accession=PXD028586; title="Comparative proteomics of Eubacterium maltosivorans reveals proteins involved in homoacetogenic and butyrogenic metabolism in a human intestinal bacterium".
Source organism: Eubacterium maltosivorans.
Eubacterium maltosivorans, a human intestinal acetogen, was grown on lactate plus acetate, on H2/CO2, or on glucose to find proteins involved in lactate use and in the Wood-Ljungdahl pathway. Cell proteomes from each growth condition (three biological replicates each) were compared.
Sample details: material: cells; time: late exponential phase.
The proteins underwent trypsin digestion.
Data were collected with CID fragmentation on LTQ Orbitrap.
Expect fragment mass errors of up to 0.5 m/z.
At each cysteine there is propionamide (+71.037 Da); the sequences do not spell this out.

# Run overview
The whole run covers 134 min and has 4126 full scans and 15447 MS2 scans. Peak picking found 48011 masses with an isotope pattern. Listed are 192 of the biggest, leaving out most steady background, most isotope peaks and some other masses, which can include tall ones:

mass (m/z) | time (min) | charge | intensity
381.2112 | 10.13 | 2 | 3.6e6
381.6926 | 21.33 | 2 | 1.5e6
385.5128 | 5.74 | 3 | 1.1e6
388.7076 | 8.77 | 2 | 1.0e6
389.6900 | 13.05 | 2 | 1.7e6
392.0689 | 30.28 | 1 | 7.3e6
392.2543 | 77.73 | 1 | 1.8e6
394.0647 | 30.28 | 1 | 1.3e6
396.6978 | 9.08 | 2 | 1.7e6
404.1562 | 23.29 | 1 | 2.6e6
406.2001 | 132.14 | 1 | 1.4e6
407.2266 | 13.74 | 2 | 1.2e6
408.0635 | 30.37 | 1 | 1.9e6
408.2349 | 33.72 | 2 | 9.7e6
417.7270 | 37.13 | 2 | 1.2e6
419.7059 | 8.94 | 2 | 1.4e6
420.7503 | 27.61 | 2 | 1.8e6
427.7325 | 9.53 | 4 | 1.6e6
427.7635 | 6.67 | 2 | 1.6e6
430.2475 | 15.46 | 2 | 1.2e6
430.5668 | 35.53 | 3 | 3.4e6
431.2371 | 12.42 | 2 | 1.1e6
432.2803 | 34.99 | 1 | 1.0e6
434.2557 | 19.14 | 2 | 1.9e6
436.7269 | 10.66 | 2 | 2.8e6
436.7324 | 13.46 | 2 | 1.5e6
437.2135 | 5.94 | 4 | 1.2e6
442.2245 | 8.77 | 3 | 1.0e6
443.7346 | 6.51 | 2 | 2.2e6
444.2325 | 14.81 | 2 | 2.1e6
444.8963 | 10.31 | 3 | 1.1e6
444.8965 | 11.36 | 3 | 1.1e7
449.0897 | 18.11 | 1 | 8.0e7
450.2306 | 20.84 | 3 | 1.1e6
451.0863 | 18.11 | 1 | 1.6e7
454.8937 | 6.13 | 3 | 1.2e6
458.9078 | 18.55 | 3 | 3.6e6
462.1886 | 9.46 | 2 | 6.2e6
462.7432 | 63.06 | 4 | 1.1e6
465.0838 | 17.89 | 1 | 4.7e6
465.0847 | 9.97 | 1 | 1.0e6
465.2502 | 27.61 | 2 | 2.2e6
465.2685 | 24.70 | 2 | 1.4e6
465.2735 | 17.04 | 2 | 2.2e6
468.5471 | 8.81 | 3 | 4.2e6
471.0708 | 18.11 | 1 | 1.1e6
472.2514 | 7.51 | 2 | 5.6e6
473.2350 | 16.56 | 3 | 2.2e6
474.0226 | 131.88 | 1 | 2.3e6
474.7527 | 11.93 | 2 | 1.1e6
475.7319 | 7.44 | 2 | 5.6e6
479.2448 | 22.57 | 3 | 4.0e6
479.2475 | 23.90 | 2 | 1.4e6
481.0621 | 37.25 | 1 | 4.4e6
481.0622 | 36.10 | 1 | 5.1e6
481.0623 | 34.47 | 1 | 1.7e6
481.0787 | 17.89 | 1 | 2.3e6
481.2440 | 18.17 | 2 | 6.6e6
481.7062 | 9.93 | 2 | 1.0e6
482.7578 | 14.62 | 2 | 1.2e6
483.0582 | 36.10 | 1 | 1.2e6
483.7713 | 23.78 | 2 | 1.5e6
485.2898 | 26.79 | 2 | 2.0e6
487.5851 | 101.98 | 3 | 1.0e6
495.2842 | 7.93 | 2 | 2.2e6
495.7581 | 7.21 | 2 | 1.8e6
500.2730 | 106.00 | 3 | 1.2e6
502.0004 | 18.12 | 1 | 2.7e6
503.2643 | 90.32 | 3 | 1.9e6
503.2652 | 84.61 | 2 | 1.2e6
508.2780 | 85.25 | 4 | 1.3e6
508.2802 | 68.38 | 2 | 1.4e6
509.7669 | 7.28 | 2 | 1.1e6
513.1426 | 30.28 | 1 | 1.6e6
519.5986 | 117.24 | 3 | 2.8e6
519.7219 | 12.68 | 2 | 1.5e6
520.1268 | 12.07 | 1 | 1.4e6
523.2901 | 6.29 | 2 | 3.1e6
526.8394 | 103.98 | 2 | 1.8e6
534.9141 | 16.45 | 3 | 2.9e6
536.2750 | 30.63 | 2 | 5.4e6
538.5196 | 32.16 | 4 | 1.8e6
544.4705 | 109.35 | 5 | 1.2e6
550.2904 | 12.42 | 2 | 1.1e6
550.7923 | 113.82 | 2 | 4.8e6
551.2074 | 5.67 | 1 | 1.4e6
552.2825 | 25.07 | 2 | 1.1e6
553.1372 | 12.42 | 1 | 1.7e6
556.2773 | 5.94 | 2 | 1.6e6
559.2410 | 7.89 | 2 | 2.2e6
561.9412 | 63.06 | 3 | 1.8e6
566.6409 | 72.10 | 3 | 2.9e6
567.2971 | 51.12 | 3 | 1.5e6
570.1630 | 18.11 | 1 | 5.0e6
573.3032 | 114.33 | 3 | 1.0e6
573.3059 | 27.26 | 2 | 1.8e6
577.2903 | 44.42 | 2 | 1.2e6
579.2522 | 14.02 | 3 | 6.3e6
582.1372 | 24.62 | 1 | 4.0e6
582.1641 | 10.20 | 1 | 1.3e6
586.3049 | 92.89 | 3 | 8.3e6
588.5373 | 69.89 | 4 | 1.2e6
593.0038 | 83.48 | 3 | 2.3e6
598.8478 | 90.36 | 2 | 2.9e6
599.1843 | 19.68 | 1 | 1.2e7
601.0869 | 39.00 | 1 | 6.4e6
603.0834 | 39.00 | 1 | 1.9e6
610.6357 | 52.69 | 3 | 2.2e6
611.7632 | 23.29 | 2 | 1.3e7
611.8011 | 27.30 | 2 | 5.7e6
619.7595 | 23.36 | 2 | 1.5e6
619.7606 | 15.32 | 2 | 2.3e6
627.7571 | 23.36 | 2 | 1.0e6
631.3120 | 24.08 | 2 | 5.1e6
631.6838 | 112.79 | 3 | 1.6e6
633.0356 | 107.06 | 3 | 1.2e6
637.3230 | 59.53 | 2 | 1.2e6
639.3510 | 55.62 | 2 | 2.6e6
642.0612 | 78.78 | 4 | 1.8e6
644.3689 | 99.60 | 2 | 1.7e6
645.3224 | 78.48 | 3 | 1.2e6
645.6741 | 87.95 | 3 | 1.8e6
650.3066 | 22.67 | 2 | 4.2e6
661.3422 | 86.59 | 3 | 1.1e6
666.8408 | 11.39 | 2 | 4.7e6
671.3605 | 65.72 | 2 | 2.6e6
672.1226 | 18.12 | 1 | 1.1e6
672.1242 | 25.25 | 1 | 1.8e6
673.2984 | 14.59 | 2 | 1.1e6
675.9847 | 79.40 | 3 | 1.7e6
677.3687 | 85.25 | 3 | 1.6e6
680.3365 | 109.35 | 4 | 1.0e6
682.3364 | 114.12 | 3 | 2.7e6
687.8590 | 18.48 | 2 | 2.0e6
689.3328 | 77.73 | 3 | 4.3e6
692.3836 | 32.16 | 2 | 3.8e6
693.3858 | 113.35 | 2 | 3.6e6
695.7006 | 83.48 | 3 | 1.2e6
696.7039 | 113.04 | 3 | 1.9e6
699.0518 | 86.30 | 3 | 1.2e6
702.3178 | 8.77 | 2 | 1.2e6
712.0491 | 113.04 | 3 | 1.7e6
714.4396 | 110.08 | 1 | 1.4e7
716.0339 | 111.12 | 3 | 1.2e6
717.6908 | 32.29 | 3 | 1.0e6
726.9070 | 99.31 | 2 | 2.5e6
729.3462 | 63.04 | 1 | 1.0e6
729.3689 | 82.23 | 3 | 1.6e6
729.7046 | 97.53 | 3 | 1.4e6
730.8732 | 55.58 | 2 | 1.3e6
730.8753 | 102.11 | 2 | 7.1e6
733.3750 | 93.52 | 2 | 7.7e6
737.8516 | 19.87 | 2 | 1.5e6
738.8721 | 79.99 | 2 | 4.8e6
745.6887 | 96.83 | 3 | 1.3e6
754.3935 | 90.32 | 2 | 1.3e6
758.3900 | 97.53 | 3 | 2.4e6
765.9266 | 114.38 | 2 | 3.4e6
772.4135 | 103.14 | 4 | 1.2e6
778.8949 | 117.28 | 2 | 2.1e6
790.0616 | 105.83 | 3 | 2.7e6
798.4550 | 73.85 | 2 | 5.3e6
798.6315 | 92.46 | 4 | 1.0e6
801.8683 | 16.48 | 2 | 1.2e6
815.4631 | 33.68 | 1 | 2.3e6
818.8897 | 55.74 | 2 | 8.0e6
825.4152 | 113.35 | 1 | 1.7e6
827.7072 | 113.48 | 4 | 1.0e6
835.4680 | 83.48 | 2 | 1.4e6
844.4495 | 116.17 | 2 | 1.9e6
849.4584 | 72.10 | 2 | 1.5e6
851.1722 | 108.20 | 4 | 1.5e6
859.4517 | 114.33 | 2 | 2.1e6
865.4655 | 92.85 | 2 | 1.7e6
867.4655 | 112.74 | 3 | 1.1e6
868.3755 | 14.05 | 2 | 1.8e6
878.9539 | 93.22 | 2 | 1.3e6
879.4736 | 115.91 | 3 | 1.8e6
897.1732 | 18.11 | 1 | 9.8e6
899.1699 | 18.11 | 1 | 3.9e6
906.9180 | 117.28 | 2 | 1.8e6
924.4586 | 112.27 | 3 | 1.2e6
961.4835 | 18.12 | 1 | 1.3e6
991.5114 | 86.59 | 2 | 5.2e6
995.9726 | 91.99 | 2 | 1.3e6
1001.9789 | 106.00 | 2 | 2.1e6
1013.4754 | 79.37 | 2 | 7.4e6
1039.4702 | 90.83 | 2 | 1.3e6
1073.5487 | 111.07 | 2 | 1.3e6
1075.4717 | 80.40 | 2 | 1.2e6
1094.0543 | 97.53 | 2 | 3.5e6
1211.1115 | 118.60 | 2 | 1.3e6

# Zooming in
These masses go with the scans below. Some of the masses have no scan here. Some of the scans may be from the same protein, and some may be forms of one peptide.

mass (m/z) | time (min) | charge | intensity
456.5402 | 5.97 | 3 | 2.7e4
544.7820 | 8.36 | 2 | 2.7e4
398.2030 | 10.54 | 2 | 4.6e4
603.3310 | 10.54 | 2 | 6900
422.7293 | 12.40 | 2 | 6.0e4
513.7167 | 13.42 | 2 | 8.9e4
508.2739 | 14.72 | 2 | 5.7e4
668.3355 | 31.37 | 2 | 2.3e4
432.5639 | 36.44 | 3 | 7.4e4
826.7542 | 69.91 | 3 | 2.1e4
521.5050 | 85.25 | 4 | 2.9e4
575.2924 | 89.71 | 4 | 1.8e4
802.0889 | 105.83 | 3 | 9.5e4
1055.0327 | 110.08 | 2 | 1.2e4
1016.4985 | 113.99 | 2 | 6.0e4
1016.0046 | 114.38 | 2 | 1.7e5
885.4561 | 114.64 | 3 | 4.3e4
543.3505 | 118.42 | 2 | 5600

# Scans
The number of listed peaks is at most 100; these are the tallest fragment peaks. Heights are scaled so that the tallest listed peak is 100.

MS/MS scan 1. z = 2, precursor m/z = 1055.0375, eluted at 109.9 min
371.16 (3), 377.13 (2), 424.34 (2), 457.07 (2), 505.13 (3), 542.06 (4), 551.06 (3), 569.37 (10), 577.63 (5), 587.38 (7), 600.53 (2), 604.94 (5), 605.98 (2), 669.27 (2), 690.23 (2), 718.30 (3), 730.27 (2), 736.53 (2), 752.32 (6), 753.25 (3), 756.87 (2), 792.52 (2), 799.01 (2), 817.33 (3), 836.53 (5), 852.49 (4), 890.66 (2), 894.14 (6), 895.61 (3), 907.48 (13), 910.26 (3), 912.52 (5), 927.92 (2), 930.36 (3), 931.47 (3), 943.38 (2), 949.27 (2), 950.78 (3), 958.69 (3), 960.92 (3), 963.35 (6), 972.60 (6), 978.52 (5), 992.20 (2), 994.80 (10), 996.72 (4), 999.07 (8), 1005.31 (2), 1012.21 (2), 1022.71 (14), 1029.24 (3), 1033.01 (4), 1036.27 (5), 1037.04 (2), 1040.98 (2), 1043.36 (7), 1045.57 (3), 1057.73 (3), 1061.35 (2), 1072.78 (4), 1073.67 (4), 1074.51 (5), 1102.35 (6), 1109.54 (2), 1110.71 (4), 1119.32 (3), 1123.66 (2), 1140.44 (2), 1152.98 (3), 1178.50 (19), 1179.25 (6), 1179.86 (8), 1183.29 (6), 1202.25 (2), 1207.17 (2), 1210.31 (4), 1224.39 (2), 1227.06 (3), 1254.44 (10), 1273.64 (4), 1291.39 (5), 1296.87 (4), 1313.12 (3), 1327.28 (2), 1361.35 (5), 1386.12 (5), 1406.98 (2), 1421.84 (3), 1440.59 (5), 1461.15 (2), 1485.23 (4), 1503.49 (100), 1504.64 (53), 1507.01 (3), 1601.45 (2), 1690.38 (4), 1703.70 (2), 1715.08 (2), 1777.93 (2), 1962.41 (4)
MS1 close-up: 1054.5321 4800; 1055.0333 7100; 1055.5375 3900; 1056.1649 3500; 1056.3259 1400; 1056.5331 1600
Assignments:
836.53  y7
907.48  y8
1178.50  y11
1503.49  y14
752.32  y14^2+
1703.70  y16
852.49  y16^2+
817.33  b8
930.36  b9
1273.64  y12-18
1254.44  b13-18
377.13  a4
1504.64  y14 iso1
Match: STDTSIPDIGTIANNTFNVK with an M+1 precursor (confidence 99%)
Protein: Dockerin domain-containing protein (CPZ25_008885, A0A4P9C7K0)

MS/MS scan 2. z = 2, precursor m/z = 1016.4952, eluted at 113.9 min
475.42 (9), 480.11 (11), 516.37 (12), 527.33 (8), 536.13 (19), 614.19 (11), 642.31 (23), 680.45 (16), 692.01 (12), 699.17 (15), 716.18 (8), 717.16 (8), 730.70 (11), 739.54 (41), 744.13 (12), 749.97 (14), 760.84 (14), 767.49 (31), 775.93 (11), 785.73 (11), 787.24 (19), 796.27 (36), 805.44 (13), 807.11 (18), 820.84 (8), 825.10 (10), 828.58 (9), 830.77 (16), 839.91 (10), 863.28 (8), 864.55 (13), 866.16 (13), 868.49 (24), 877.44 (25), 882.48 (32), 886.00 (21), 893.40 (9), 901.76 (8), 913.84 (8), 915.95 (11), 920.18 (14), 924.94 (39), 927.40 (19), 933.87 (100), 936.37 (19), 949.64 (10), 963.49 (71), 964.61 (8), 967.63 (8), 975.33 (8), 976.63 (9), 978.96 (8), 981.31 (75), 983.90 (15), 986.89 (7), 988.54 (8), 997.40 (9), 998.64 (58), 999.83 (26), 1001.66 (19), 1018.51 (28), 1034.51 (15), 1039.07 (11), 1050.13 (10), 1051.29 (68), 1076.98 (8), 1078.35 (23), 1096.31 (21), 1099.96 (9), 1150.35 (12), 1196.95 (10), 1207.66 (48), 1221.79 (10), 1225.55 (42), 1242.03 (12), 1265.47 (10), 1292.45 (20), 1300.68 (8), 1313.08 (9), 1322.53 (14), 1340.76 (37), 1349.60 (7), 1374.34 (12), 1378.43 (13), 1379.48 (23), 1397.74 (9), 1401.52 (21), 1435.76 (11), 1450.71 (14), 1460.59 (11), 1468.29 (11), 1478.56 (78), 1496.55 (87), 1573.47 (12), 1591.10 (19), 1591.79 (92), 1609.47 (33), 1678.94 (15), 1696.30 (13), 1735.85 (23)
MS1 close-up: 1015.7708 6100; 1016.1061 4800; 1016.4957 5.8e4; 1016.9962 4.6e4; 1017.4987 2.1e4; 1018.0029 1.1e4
Assignments:
536.13  y5
936.37  y9
1051.29  y10
1150.35  y11
1265.47  y12
1378.43  y13
767.49  b7
882.48  b8
981.31  b9
1096.31  b10
1225.55  b11
1340.76  b12
1397.74  b13
1496.55  b14
1609.47  b15
933.87  b18^2+
480.11  b5-18
963.49  b9-18
1078.35  b10-18
1322.53  b12-18
1379.48  b13-18
1478.56  b14-18
964.61  b9-18 iso1
Match: EPAAERIDVDEN(deam)GVISGLF (confidence 99%)
Protein: Formate--tetrahydrofolate ligase (fhs, A0A4P9C900)

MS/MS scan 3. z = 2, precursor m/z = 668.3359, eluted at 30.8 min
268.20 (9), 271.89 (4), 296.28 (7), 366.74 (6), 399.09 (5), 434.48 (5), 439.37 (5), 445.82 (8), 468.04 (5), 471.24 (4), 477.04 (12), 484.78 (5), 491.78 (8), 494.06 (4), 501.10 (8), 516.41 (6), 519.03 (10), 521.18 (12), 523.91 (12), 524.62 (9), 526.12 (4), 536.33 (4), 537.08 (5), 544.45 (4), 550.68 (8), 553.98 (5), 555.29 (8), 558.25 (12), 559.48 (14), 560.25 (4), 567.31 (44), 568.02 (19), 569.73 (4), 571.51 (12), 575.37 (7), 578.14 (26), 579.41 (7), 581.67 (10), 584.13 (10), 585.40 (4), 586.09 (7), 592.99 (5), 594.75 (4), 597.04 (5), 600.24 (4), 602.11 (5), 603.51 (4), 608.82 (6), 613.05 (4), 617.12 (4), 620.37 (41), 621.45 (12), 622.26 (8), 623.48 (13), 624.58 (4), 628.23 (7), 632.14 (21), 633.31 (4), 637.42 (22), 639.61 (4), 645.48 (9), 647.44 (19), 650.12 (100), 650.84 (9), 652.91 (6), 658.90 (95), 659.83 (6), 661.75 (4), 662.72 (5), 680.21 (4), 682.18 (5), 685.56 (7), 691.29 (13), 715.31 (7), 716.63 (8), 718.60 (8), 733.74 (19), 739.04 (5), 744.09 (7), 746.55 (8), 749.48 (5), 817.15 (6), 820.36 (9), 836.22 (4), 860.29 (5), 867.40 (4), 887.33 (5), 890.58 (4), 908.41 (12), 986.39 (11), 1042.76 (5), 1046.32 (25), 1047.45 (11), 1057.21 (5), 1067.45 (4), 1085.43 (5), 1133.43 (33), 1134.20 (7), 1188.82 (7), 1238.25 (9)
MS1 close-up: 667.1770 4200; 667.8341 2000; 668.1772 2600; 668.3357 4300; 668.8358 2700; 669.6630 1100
Assignments:
521.18  y5
578.14  y6
691.29  y7
820.36  y8
1046.32  y10
523.91  y10^2+
1133.43  y11
567.31  y11^2+
617.12  a6
658.90  p-18^2+
1047.45  y10 iso1
Match: TTSPEELGSSSIK (confidence 99%)
Protein: Dockerin domain-containing protein (CPZ25_008885, A0A4P9C7K0)

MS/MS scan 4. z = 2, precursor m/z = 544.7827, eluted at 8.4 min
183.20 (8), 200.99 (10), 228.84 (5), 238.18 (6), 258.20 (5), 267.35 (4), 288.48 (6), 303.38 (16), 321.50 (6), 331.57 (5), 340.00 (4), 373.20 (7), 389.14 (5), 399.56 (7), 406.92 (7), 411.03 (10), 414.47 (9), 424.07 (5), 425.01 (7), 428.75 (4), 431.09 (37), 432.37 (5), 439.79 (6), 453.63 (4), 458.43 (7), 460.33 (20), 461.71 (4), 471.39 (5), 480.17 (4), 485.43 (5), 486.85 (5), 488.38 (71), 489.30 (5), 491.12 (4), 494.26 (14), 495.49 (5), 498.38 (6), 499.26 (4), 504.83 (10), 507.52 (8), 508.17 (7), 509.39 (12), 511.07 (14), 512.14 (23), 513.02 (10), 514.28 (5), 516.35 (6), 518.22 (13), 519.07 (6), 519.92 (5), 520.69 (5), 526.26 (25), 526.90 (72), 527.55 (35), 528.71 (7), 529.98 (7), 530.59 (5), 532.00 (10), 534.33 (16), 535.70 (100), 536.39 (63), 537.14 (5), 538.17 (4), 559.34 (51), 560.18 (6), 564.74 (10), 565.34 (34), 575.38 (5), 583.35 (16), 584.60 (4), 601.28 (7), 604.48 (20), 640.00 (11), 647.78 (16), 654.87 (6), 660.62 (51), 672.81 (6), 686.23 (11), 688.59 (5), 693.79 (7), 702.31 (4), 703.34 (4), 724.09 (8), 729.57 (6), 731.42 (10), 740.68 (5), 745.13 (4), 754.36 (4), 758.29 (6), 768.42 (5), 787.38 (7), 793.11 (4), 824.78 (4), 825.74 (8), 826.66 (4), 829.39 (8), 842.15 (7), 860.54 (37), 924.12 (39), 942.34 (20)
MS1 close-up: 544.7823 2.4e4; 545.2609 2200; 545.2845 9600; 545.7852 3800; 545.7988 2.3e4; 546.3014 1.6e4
Assignments:
488.38  y6
559.34  y7
660.62  y8
731.42  y9
860.54  y10
601.28  b6
942.34  b11
512.14  b5-18
583.35  b6-18
754.36  b9-18
200.99  a2
431.09  y5 or y10^2+
535.70  p-18^2+
489.30  y6 iso1
513.02  b5-18 iso1
560.18  y7 iso1
Match: EVEATAGGGAVK (confidence 99%)
Protein: Nucleoid-associated protein CPZ25_016895 (CPZ25_016895, A0A4P9CBA4)

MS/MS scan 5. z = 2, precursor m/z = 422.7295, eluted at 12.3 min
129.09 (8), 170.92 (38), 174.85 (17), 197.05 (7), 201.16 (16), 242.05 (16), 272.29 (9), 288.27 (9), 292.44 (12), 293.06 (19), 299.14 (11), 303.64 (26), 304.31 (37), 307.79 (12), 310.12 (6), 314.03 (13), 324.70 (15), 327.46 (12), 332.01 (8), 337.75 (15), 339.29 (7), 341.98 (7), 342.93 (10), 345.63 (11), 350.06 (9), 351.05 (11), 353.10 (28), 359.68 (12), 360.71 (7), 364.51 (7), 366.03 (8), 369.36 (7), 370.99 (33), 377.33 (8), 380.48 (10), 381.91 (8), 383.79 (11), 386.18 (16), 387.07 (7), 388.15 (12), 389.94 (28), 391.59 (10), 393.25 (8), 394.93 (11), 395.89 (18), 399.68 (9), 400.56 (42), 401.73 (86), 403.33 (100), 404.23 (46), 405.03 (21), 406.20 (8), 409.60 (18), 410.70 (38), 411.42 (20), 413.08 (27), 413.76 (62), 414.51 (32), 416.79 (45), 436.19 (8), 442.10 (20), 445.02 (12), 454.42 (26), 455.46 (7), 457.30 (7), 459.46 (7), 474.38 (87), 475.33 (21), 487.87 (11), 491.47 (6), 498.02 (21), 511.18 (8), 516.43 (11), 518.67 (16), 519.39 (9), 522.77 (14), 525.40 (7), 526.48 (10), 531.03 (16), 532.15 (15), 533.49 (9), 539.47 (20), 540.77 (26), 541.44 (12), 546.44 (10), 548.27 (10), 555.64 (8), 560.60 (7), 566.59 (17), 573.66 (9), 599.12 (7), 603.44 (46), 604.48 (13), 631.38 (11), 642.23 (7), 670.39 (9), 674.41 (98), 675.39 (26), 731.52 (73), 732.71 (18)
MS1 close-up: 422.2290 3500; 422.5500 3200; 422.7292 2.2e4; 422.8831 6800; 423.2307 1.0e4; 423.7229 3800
Assignments:
304.31  y2
403.33  y3
474.38  y4
603.44  y5
674.41  y6
731.52  y7
541.44  b6
670.39  b7
457.30  y4-17
413.76  p-18^2+
475.33  y4 iso1
604.48  y5 iso1
675.39  y6 iso1
732.71  y7 iso1
Match: LGAEAVER (confidence 99%)
Protein: (4Fe-4S)-binding protein (CPZ25_012140, A0A4P9CB53)

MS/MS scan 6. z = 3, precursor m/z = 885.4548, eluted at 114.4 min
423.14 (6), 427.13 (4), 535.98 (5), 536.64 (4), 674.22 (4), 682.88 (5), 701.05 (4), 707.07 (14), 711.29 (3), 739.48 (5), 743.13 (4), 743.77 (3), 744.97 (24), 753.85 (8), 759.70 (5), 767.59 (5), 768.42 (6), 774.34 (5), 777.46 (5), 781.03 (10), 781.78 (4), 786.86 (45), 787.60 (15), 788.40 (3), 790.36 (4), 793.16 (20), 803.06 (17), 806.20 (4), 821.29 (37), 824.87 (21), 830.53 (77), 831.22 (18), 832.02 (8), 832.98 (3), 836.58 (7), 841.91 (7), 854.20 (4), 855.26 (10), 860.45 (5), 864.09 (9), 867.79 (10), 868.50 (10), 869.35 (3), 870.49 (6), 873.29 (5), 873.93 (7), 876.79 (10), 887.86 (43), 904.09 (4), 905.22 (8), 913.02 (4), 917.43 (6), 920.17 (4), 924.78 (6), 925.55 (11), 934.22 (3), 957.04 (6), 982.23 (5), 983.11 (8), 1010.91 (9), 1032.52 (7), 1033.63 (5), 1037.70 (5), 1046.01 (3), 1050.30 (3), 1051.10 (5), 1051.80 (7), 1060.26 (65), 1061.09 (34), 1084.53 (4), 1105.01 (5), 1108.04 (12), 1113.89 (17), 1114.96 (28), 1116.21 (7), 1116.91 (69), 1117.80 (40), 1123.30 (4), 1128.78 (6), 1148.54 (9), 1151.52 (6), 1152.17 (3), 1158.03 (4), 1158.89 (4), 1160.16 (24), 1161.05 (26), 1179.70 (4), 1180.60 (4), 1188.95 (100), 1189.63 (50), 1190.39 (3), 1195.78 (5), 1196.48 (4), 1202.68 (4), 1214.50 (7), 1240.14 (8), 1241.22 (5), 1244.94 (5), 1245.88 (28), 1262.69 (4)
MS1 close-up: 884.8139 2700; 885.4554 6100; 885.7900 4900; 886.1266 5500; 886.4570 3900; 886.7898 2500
Assignments:
423.14  y4
867.79  y16^2+
753.85  b14^2+
803.06  b15^2+
1010.91  b19^2+
1060.26  b20^2+
707.07  b20^3+
1116.91  b21^2+
1160.16  b22^2+
1188.95  b23^2+
830.53  b24^3+
1108.04  b21-17^2+ or b21-18^2+
Match: MPGLPKEPAAERIDVDENGVISGLF (confidence 99%)
Protein: Formate--tetrahydrofolate ligase (fhs, A0A4P9C900)

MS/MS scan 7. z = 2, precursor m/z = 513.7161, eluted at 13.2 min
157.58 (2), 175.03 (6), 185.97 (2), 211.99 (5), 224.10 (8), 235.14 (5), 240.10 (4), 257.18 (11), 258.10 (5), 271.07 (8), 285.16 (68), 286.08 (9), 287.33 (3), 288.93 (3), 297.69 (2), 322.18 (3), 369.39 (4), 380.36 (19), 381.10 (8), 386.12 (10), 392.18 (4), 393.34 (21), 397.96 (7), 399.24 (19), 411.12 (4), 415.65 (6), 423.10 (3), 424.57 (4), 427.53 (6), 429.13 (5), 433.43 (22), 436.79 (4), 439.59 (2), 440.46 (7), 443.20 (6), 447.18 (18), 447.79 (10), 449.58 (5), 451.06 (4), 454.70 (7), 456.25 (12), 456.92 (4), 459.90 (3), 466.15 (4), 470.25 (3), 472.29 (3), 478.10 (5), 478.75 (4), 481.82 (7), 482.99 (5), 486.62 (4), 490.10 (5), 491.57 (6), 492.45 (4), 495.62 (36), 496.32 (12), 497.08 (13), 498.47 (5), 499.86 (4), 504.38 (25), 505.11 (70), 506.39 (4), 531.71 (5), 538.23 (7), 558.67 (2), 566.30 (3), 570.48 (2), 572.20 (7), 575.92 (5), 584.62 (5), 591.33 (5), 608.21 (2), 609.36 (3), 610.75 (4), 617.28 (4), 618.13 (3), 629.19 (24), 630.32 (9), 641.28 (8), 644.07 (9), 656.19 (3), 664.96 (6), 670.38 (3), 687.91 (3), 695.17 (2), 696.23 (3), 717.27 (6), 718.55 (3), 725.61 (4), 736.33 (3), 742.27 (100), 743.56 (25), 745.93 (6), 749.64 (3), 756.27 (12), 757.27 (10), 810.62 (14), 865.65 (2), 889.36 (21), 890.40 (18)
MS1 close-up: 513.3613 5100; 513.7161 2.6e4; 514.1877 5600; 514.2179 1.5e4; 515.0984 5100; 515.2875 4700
Assignments:
271.07  y2
386.12  y3
572.20  y5
629.19  y6
742.27  y7
889.36  y8
285.16  b2
641.28  b6
756.27  b7
447.18  b8^2+
497.08  y4-18
257.18  a2
505.11  p-18^2+
630.32  y6 iso1
Match: HFLGGEDHD (confidence 99%)
Protein: Metal ABC transporter ATP-binding protein (CPZ25_015315, A0A4P9CAM7)

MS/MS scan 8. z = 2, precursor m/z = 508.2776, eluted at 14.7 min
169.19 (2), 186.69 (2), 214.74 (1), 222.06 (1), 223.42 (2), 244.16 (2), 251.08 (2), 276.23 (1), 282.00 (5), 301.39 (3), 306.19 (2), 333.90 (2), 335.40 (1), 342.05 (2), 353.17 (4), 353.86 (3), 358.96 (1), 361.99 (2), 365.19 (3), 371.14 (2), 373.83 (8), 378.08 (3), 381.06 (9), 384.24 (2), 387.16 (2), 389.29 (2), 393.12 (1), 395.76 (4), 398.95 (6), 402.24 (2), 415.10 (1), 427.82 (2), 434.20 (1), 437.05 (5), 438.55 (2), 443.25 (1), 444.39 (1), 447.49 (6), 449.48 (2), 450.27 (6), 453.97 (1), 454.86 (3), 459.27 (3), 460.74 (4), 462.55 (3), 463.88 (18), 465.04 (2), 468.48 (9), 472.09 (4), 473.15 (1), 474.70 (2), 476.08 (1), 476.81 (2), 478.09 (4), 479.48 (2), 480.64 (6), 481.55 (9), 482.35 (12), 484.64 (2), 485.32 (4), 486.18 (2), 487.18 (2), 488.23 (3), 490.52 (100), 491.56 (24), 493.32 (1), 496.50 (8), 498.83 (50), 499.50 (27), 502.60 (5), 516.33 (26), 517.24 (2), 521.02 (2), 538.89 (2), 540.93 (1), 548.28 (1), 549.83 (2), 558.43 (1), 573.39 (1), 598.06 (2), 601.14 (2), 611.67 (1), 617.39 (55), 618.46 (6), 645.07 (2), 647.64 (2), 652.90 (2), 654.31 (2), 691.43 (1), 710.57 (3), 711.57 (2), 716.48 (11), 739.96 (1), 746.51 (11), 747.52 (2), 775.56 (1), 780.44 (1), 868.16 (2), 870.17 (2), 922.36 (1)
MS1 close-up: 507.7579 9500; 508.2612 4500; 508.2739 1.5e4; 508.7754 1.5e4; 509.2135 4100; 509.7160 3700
Assignments:
301.39  y3
459.27  y5
516.33  y6
617.39  y7
716.48  y8
169.19  b2-18
381.06  b4-18
482.35  b5-18
498.83  p-18^2+
517.24  y6 iso1
618.46  y7 iso1
Match: EGLVTGGTGPK (confidence 99%)
Protein: (4Fe-4S)-binding protein (CPZ25_012140, A0A4P9CB53)

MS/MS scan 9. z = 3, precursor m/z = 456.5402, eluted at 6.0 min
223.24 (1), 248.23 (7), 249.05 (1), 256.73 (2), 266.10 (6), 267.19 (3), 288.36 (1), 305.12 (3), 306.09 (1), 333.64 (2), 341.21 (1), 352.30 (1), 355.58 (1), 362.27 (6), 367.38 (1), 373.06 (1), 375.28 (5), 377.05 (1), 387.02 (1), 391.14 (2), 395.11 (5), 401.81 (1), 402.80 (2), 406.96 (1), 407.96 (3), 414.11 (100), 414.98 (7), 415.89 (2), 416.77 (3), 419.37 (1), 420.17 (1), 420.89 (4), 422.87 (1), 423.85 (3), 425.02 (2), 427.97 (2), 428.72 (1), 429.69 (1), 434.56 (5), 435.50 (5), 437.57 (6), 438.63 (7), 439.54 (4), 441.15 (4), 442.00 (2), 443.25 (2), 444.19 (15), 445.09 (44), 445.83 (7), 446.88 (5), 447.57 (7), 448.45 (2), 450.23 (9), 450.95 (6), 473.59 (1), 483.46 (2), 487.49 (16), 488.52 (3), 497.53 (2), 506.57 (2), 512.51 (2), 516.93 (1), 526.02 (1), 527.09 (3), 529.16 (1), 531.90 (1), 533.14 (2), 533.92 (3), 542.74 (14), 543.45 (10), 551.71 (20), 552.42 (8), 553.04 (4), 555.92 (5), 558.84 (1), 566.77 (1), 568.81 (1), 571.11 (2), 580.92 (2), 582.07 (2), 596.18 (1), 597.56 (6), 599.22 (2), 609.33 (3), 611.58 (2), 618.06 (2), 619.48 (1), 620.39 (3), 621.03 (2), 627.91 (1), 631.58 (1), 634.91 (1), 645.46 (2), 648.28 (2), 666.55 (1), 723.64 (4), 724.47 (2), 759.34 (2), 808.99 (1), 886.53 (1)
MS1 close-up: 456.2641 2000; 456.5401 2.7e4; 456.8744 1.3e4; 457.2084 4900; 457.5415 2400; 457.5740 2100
Assignments:
375.28  y3
609.33  y5
444.19  y8^2+
487.49  y9^2+
551.71  y10^2+
620.39  y11^2+
414.11  y11^3+
266.10  b3
395.11  b4
542.74  y10-18^2+
Match: GAHESYGGPHAER (confidence 99%)
Protein: Riboflavin biosynthesis protein RibD (ribD, A0A4P9C585)

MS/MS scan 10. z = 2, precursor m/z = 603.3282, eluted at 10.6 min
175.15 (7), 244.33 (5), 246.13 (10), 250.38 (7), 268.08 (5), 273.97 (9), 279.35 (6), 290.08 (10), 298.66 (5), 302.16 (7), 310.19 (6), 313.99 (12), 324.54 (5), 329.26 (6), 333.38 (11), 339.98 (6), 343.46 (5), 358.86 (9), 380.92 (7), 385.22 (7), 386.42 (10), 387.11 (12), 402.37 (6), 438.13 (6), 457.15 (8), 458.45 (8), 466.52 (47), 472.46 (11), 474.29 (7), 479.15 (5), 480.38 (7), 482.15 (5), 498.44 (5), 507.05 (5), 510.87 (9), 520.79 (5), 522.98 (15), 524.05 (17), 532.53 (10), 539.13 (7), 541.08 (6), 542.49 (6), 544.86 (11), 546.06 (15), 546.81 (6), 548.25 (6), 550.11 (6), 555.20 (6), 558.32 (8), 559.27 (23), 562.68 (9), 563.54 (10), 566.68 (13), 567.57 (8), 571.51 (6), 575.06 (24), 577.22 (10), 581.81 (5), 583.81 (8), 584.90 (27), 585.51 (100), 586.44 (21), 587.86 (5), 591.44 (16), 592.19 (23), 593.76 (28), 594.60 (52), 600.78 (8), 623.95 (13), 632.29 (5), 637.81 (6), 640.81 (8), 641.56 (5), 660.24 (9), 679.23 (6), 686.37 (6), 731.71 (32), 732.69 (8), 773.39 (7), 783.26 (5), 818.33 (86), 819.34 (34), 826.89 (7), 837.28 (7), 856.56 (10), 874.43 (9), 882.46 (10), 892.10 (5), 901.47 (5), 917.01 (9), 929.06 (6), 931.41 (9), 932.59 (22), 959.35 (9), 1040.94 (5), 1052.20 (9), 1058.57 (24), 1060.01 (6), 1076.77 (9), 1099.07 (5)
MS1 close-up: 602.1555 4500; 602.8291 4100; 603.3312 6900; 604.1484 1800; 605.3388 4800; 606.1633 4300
Assignments:
333.38  y3
546.06  y5
731.71  y7
818.33  y8
931.41  y9
466.52  y9^2+
524.05  y10^2+
559.27  y11^2+
273.97  b3
387.11  b4
474.29  b5
773.39  b8
959.35  b10
1058.57  b11
246.13  y2 or a3
593.76  p-18^2+
594.60  p-17^2+
732.69  y7 iso1
819.34  y8 iso1
Match: SADISKGNVSVK with an M+1 precursor (confidence 99%)
Protein: Dockerin domain-containing protein (CPZ25_008885, A0A4P9C7K0)

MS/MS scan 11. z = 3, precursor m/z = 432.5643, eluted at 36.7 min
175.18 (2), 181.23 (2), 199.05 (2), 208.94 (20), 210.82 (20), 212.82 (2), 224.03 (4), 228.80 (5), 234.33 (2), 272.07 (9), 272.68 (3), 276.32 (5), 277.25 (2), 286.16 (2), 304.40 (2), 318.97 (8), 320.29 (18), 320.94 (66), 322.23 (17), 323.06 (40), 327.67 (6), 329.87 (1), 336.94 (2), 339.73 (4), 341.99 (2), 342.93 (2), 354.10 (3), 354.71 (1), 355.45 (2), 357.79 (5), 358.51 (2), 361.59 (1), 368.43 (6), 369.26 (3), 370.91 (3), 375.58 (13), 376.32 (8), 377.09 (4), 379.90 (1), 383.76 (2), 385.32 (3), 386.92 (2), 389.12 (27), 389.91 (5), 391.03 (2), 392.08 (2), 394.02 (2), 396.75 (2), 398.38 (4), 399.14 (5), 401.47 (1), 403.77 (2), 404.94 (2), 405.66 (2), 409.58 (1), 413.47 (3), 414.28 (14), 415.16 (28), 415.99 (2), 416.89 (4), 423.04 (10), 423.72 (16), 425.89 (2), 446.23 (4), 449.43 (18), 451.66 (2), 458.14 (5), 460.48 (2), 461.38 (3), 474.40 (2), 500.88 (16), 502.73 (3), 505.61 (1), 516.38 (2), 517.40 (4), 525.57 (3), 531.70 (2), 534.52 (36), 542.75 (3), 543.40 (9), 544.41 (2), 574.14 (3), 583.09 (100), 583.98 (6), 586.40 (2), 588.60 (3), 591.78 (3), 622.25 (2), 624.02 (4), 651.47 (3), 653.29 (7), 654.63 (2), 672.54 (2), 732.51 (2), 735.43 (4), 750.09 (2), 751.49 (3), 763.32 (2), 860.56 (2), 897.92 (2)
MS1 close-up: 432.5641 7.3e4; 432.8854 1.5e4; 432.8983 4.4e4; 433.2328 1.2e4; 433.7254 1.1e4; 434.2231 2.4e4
Assignments:
175.18  y1
446.23  y4
543.40  y5
272.07  y5^2+
449.43  y8^2+
534.52  y10^2+
583.09  y11^2+
389.12  y11^3+
399.14  b4
544.41  y5 iso1
Match: MPGLPKEPAAER (confidence 99%)
Protein: Formate--tetrahydrofolate ligase (fhs, A0A4P9C900)

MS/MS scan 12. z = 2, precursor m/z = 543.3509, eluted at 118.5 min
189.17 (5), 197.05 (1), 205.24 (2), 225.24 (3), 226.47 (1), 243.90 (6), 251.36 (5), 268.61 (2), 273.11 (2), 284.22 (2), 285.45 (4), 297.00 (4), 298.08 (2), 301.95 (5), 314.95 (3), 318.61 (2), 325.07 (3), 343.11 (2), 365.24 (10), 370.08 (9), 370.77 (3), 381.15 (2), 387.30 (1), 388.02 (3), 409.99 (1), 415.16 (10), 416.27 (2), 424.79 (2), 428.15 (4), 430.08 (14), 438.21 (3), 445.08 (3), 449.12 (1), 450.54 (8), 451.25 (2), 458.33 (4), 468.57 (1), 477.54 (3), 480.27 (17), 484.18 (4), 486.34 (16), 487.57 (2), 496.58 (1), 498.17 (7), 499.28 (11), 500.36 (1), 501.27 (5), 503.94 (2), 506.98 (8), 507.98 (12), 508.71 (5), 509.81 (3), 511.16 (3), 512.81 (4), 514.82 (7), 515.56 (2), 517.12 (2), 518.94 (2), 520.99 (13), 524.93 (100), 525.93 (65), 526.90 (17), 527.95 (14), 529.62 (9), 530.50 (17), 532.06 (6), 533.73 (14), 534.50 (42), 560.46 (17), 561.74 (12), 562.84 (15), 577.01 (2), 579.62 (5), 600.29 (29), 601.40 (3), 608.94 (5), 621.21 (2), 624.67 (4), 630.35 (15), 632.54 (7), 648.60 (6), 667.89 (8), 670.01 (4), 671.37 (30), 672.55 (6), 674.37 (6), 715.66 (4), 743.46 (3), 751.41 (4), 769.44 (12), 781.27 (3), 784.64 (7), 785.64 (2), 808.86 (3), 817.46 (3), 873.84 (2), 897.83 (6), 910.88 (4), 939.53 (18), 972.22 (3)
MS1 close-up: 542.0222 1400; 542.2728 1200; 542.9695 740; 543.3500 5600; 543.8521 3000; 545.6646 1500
Assignments:
600.29  y6
671.37  y7
189.17  b2
415.16  b4
486.34  b5
769.44  b8
939.53  b10
751.41  b8-18
534.50  p-18^2+
416.27  b4 iso1
601.40  y6 iso1
672.55  y7 iso1
Match: STLIAGLLGLK (confidence 99%)
Protein: Metal ABC transporter ATP-binding protein (CPZ25_015315, A0A4P9CAM7)

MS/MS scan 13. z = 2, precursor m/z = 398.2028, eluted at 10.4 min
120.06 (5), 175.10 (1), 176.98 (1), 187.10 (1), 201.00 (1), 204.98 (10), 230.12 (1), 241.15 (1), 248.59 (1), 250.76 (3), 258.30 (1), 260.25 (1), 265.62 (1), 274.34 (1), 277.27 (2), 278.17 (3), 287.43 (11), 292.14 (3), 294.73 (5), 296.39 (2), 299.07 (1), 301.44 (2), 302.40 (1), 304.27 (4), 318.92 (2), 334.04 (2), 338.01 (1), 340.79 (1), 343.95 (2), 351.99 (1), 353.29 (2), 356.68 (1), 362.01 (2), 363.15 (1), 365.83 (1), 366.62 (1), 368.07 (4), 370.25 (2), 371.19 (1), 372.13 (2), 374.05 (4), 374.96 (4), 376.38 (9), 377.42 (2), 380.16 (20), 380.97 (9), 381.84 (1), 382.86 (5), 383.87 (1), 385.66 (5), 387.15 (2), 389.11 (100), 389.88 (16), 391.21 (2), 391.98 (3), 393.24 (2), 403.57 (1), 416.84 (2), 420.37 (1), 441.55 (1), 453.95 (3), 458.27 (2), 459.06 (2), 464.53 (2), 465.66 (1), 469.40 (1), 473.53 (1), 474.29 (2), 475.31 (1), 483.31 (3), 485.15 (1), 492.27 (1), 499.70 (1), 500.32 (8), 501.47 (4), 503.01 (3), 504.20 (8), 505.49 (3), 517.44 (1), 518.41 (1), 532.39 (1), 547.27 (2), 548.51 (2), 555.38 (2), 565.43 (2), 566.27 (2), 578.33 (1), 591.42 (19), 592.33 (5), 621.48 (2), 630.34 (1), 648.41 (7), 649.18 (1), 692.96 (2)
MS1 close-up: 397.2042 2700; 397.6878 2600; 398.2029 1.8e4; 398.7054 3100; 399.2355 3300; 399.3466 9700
Assignments:
304.27  y2
591.42  y5
648.41  y6
204.98  b2
292.14  b3
287.43  y5-18^2+
474.29  b5-18
389.11  p-18^2+
592.33  y5 iso1
Match: FGSTVER (confidence 99%)
Protein: (4Fe-4S)-binding protein (CPZ25_012140, A0A4P9CB53)

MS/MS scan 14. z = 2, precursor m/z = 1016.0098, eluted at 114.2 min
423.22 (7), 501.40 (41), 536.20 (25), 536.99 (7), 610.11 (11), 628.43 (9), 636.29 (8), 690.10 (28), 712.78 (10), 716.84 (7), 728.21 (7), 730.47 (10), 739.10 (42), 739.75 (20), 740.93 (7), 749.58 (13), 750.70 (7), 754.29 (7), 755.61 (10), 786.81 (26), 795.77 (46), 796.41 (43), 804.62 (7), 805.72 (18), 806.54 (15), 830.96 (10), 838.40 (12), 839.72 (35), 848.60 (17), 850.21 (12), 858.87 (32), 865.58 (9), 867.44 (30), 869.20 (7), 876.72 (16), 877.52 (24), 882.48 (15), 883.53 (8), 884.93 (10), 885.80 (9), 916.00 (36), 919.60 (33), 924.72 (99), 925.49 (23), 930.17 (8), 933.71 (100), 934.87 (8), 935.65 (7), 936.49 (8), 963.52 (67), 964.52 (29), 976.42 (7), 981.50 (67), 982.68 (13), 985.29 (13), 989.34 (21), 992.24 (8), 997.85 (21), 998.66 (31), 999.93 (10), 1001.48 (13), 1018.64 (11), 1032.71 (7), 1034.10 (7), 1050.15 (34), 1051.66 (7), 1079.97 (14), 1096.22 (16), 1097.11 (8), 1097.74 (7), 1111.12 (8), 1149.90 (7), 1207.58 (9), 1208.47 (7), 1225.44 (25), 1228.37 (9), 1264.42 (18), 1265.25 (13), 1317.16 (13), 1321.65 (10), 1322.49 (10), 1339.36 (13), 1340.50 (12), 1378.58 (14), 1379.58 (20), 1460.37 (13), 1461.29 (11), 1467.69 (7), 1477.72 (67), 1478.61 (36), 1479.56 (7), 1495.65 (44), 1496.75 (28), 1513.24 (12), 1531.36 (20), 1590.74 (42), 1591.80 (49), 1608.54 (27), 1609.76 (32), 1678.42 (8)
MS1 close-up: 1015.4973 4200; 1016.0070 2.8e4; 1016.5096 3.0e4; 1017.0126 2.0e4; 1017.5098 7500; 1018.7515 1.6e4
Relative to scan 2, this peptide measures about 0.97 Da lighter. Recurring here: that scan's b8, b9, b10, b11 and y5.
Assignments:
423.22  y4
536.20  y5
1050.15  y10
1264.42  y12
867.44  y16^2+
882.48  b8
981.50  b9
1096.22  b10
1225.44  b11
1339.36  b12
1495.65  b14
1608.54  b15
636.29  b6-18
1207.58  b11-18
1322.49  b12-17
1378.58  b13-18
1379.58  b13-17
1590.74  b15-18
1467.69  a14
883.53  b8 iso1
982.68  b9 iso1
1097.11  b10 iso1
1265.25  y12 iso1
1340.50  b12 iso1
1496.75  b14 iso1
Match: EPAAERIDVDENGVISGLF (confidence 99%)
Protein: Formate--tetrahydrofolate ligase (fhs, A0A4P9C900)

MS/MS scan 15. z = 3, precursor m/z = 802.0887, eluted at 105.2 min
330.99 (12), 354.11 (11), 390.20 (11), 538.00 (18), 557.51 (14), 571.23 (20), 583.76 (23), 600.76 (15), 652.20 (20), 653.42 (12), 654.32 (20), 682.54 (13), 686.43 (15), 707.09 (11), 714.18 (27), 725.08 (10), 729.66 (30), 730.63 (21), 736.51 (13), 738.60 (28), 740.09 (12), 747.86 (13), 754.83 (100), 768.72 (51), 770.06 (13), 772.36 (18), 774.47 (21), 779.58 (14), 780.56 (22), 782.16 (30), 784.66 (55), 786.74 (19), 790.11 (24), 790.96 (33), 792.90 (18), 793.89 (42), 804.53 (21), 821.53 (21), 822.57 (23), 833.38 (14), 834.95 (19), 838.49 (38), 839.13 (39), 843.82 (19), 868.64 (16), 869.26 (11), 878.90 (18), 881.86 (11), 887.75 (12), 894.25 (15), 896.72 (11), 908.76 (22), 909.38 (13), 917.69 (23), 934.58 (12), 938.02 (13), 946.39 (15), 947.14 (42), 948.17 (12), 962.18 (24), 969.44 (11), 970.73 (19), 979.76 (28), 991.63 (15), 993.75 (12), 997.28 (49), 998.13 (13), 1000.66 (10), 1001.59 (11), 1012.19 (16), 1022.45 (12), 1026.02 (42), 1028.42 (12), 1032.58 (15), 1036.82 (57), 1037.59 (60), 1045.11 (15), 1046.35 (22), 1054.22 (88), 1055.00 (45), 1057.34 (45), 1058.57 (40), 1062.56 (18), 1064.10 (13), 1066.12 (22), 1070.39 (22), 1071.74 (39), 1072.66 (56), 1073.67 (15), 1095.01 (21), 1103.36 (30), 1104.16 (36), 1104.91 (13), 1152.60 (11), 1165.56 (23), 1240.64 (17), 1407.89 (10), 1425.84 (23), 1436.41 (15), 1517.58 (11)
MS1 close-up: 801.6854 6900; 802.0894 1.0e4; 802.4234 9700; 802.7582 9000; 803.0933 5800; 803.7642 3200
Assignments:
729.66  y7
979.76  y9
868.64  y16^2+
997.28  y19^2+
1026.02  y20^2+
1054.22  y21^2+
1152.60  y23^2+
768.72  y23^3+
784.66  b9
1425.84  b15
782.16  b16^2+
838.49  b17^2+
917.69  b19^2+
1070.39  b22-18^2+
Match: TPVGGTGVDSPEAAWHLSAPLITK (confidence 99%)
Protein: Riboflavin biosynthesis protein RibD (ribD, A0A4P9C585)

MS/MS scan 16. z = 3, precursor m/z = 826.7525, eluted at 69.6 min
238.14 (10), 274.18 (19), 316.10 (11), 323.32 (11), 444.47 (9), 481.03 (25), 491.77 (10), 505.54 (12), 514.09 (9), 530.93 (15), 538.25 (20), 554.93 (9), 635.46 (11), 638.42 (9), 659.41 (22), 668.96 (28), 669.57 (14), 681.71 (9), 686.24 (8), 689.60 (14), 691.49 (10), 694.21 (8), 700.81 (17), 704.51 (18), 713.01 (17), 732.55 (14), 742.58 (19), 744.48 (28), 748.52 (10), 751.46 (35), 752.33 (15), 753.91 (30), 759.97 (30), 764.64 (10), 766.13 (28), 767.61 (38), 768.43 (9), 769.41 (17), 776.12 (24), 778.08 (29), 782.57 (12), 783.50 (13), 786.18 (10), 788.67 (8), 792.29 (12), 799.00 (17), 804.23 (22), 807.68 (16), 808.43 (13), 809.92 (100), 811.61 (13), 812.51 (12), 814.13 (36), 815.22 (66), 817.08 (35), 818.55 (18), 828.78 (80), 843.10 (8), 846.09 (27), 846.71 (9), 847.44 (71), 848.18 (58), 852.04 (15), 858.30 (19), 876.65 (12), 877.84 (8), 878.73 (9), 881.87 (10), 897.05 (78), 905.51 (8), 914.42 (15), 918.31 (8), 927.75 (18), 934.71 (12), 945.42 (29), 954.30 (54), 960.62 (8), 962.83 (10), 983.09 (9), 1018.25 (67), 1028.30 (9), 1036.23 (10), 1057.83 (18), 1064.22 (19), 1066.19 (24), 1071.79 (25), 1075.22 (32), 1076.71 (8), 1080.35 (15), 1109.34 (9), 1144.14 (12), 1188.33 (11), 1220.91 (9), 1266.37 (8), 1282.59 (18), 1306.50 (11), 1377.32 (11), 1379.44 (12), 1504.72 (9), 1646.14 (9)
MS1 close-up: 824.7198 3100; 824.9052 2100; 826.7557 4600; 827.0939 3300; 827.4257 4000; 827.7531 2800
Assignments:
905.51  y8
766.13  y15^2+
847.44  y16^2+
897.05  y17^2+
954.30  y18^2+
1018.25  y19^2+
1075.22  y20^2+
759.97  y21^3+
686.24  b6
694.21  b13-17^2+
Match: NSQNQNVYPATVSIGGITEEKTK (confidence 99%)
Protein: Dockerin domain-containing protein (CPZ25_008885, A0A4P9C7K0)

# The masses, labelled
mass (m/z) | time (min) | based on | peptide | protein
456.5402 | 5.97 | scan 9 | GAHESYGGPHAER | ribD
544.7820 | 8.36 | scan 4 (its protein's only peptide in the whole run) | EVEATAGGGAVK | Nucleoid-associated protein CPZ25_016895 (A0A4P9CBA4) (rests on one peptide)
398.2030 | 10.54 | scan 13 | FGSTVER | (4Fe-4S)-binding protein (A0A4P9CB53)
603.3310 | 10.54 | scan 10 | SADISKGNVSVK with an M+1 precursor | Dockerin domain-containing protein (A0A4P9C7K0)
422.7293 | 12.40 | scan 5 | LGAEAVER | (4Fe-4S)-binding protein (A0A4P9CB53)
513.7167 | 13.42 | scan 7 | HFLGGEDHD | Metal ABC transporter ATP-binding protein (A0A4P9CAM7)
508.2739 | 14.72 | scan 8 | EGLVTGGTGPK | (4Fe-4S)-binding protein (A0A4P9CB53)
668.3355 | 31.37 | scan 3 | TTSPEELGSSSIK | Dockerin domain-containing protein (A0A4P9C7K0)
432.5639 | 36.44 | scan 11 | MPGLPKEPAAER | fhs
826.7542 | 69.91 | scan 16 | NSQNQNVYPATVSIGGITEEKTK | Dockerin domain-containing protein (A0A4P9C7K0)
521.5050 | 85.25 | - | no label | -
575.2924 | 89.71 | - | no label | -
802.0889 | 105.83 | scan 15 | TPVGGTGVDSPEAAWHLSAPLITK | ribD
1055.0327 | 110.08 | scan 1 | STDTSIPDIGTIANNTFNVK with an M+1 precursor | Dockerin domain-containing protein (A0A4P9C7K0)
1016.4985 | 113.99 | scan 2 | EPAAERIDVDEN(deam)GVISGLF | fhs
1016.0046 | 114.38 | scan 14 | EPAAERIDVDENGVISGLF | fhs
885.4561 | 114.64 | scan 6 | MPGLPKEPAAERIDVDENGVISGLF | fhs
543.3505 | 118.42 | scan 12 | STLIAGLLGLK | Metal ABC transporter ATP-binding protein (A0A4P9CAM7)

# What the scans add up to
- Scans 1, 3, 10 and 16: 4 peptides of Dockerin domain-containing protein (CPZ25_008885, A0A4P9C7K0). These scans cover residues 46-57, 467-486, 505-527 and 597-609 of its 1398 residues.
- Scans 2, 6, 11 and 14: 3 peptides of Formate--tetrahydrofolate ligase (fhs, A0A4P9C900). These scans cover residues 535-559 of its 559 residues.
- Scans 5, 8 and 13: 3 peptides of (4Fe-4S)-binding protein (CPZ25_012140, A0A4P9CB53). These scans cover residues 84-94 and 272-286 of its 311 residues.
- Scans 7 and 12: 2 peptides of Metal ABC transporter ATP-binding protein (CPZ25_015315, A0A4P9CAM7). These scans cover residues 43-53 and 228-236 of its 236 residues.
- Scans 9 and 15: 2 peptides of Riboflavin biosynthesis protein RibD (ribD, A0A4P9C585). These scans cover residues 41-53 and 326-349 of its 367 residues.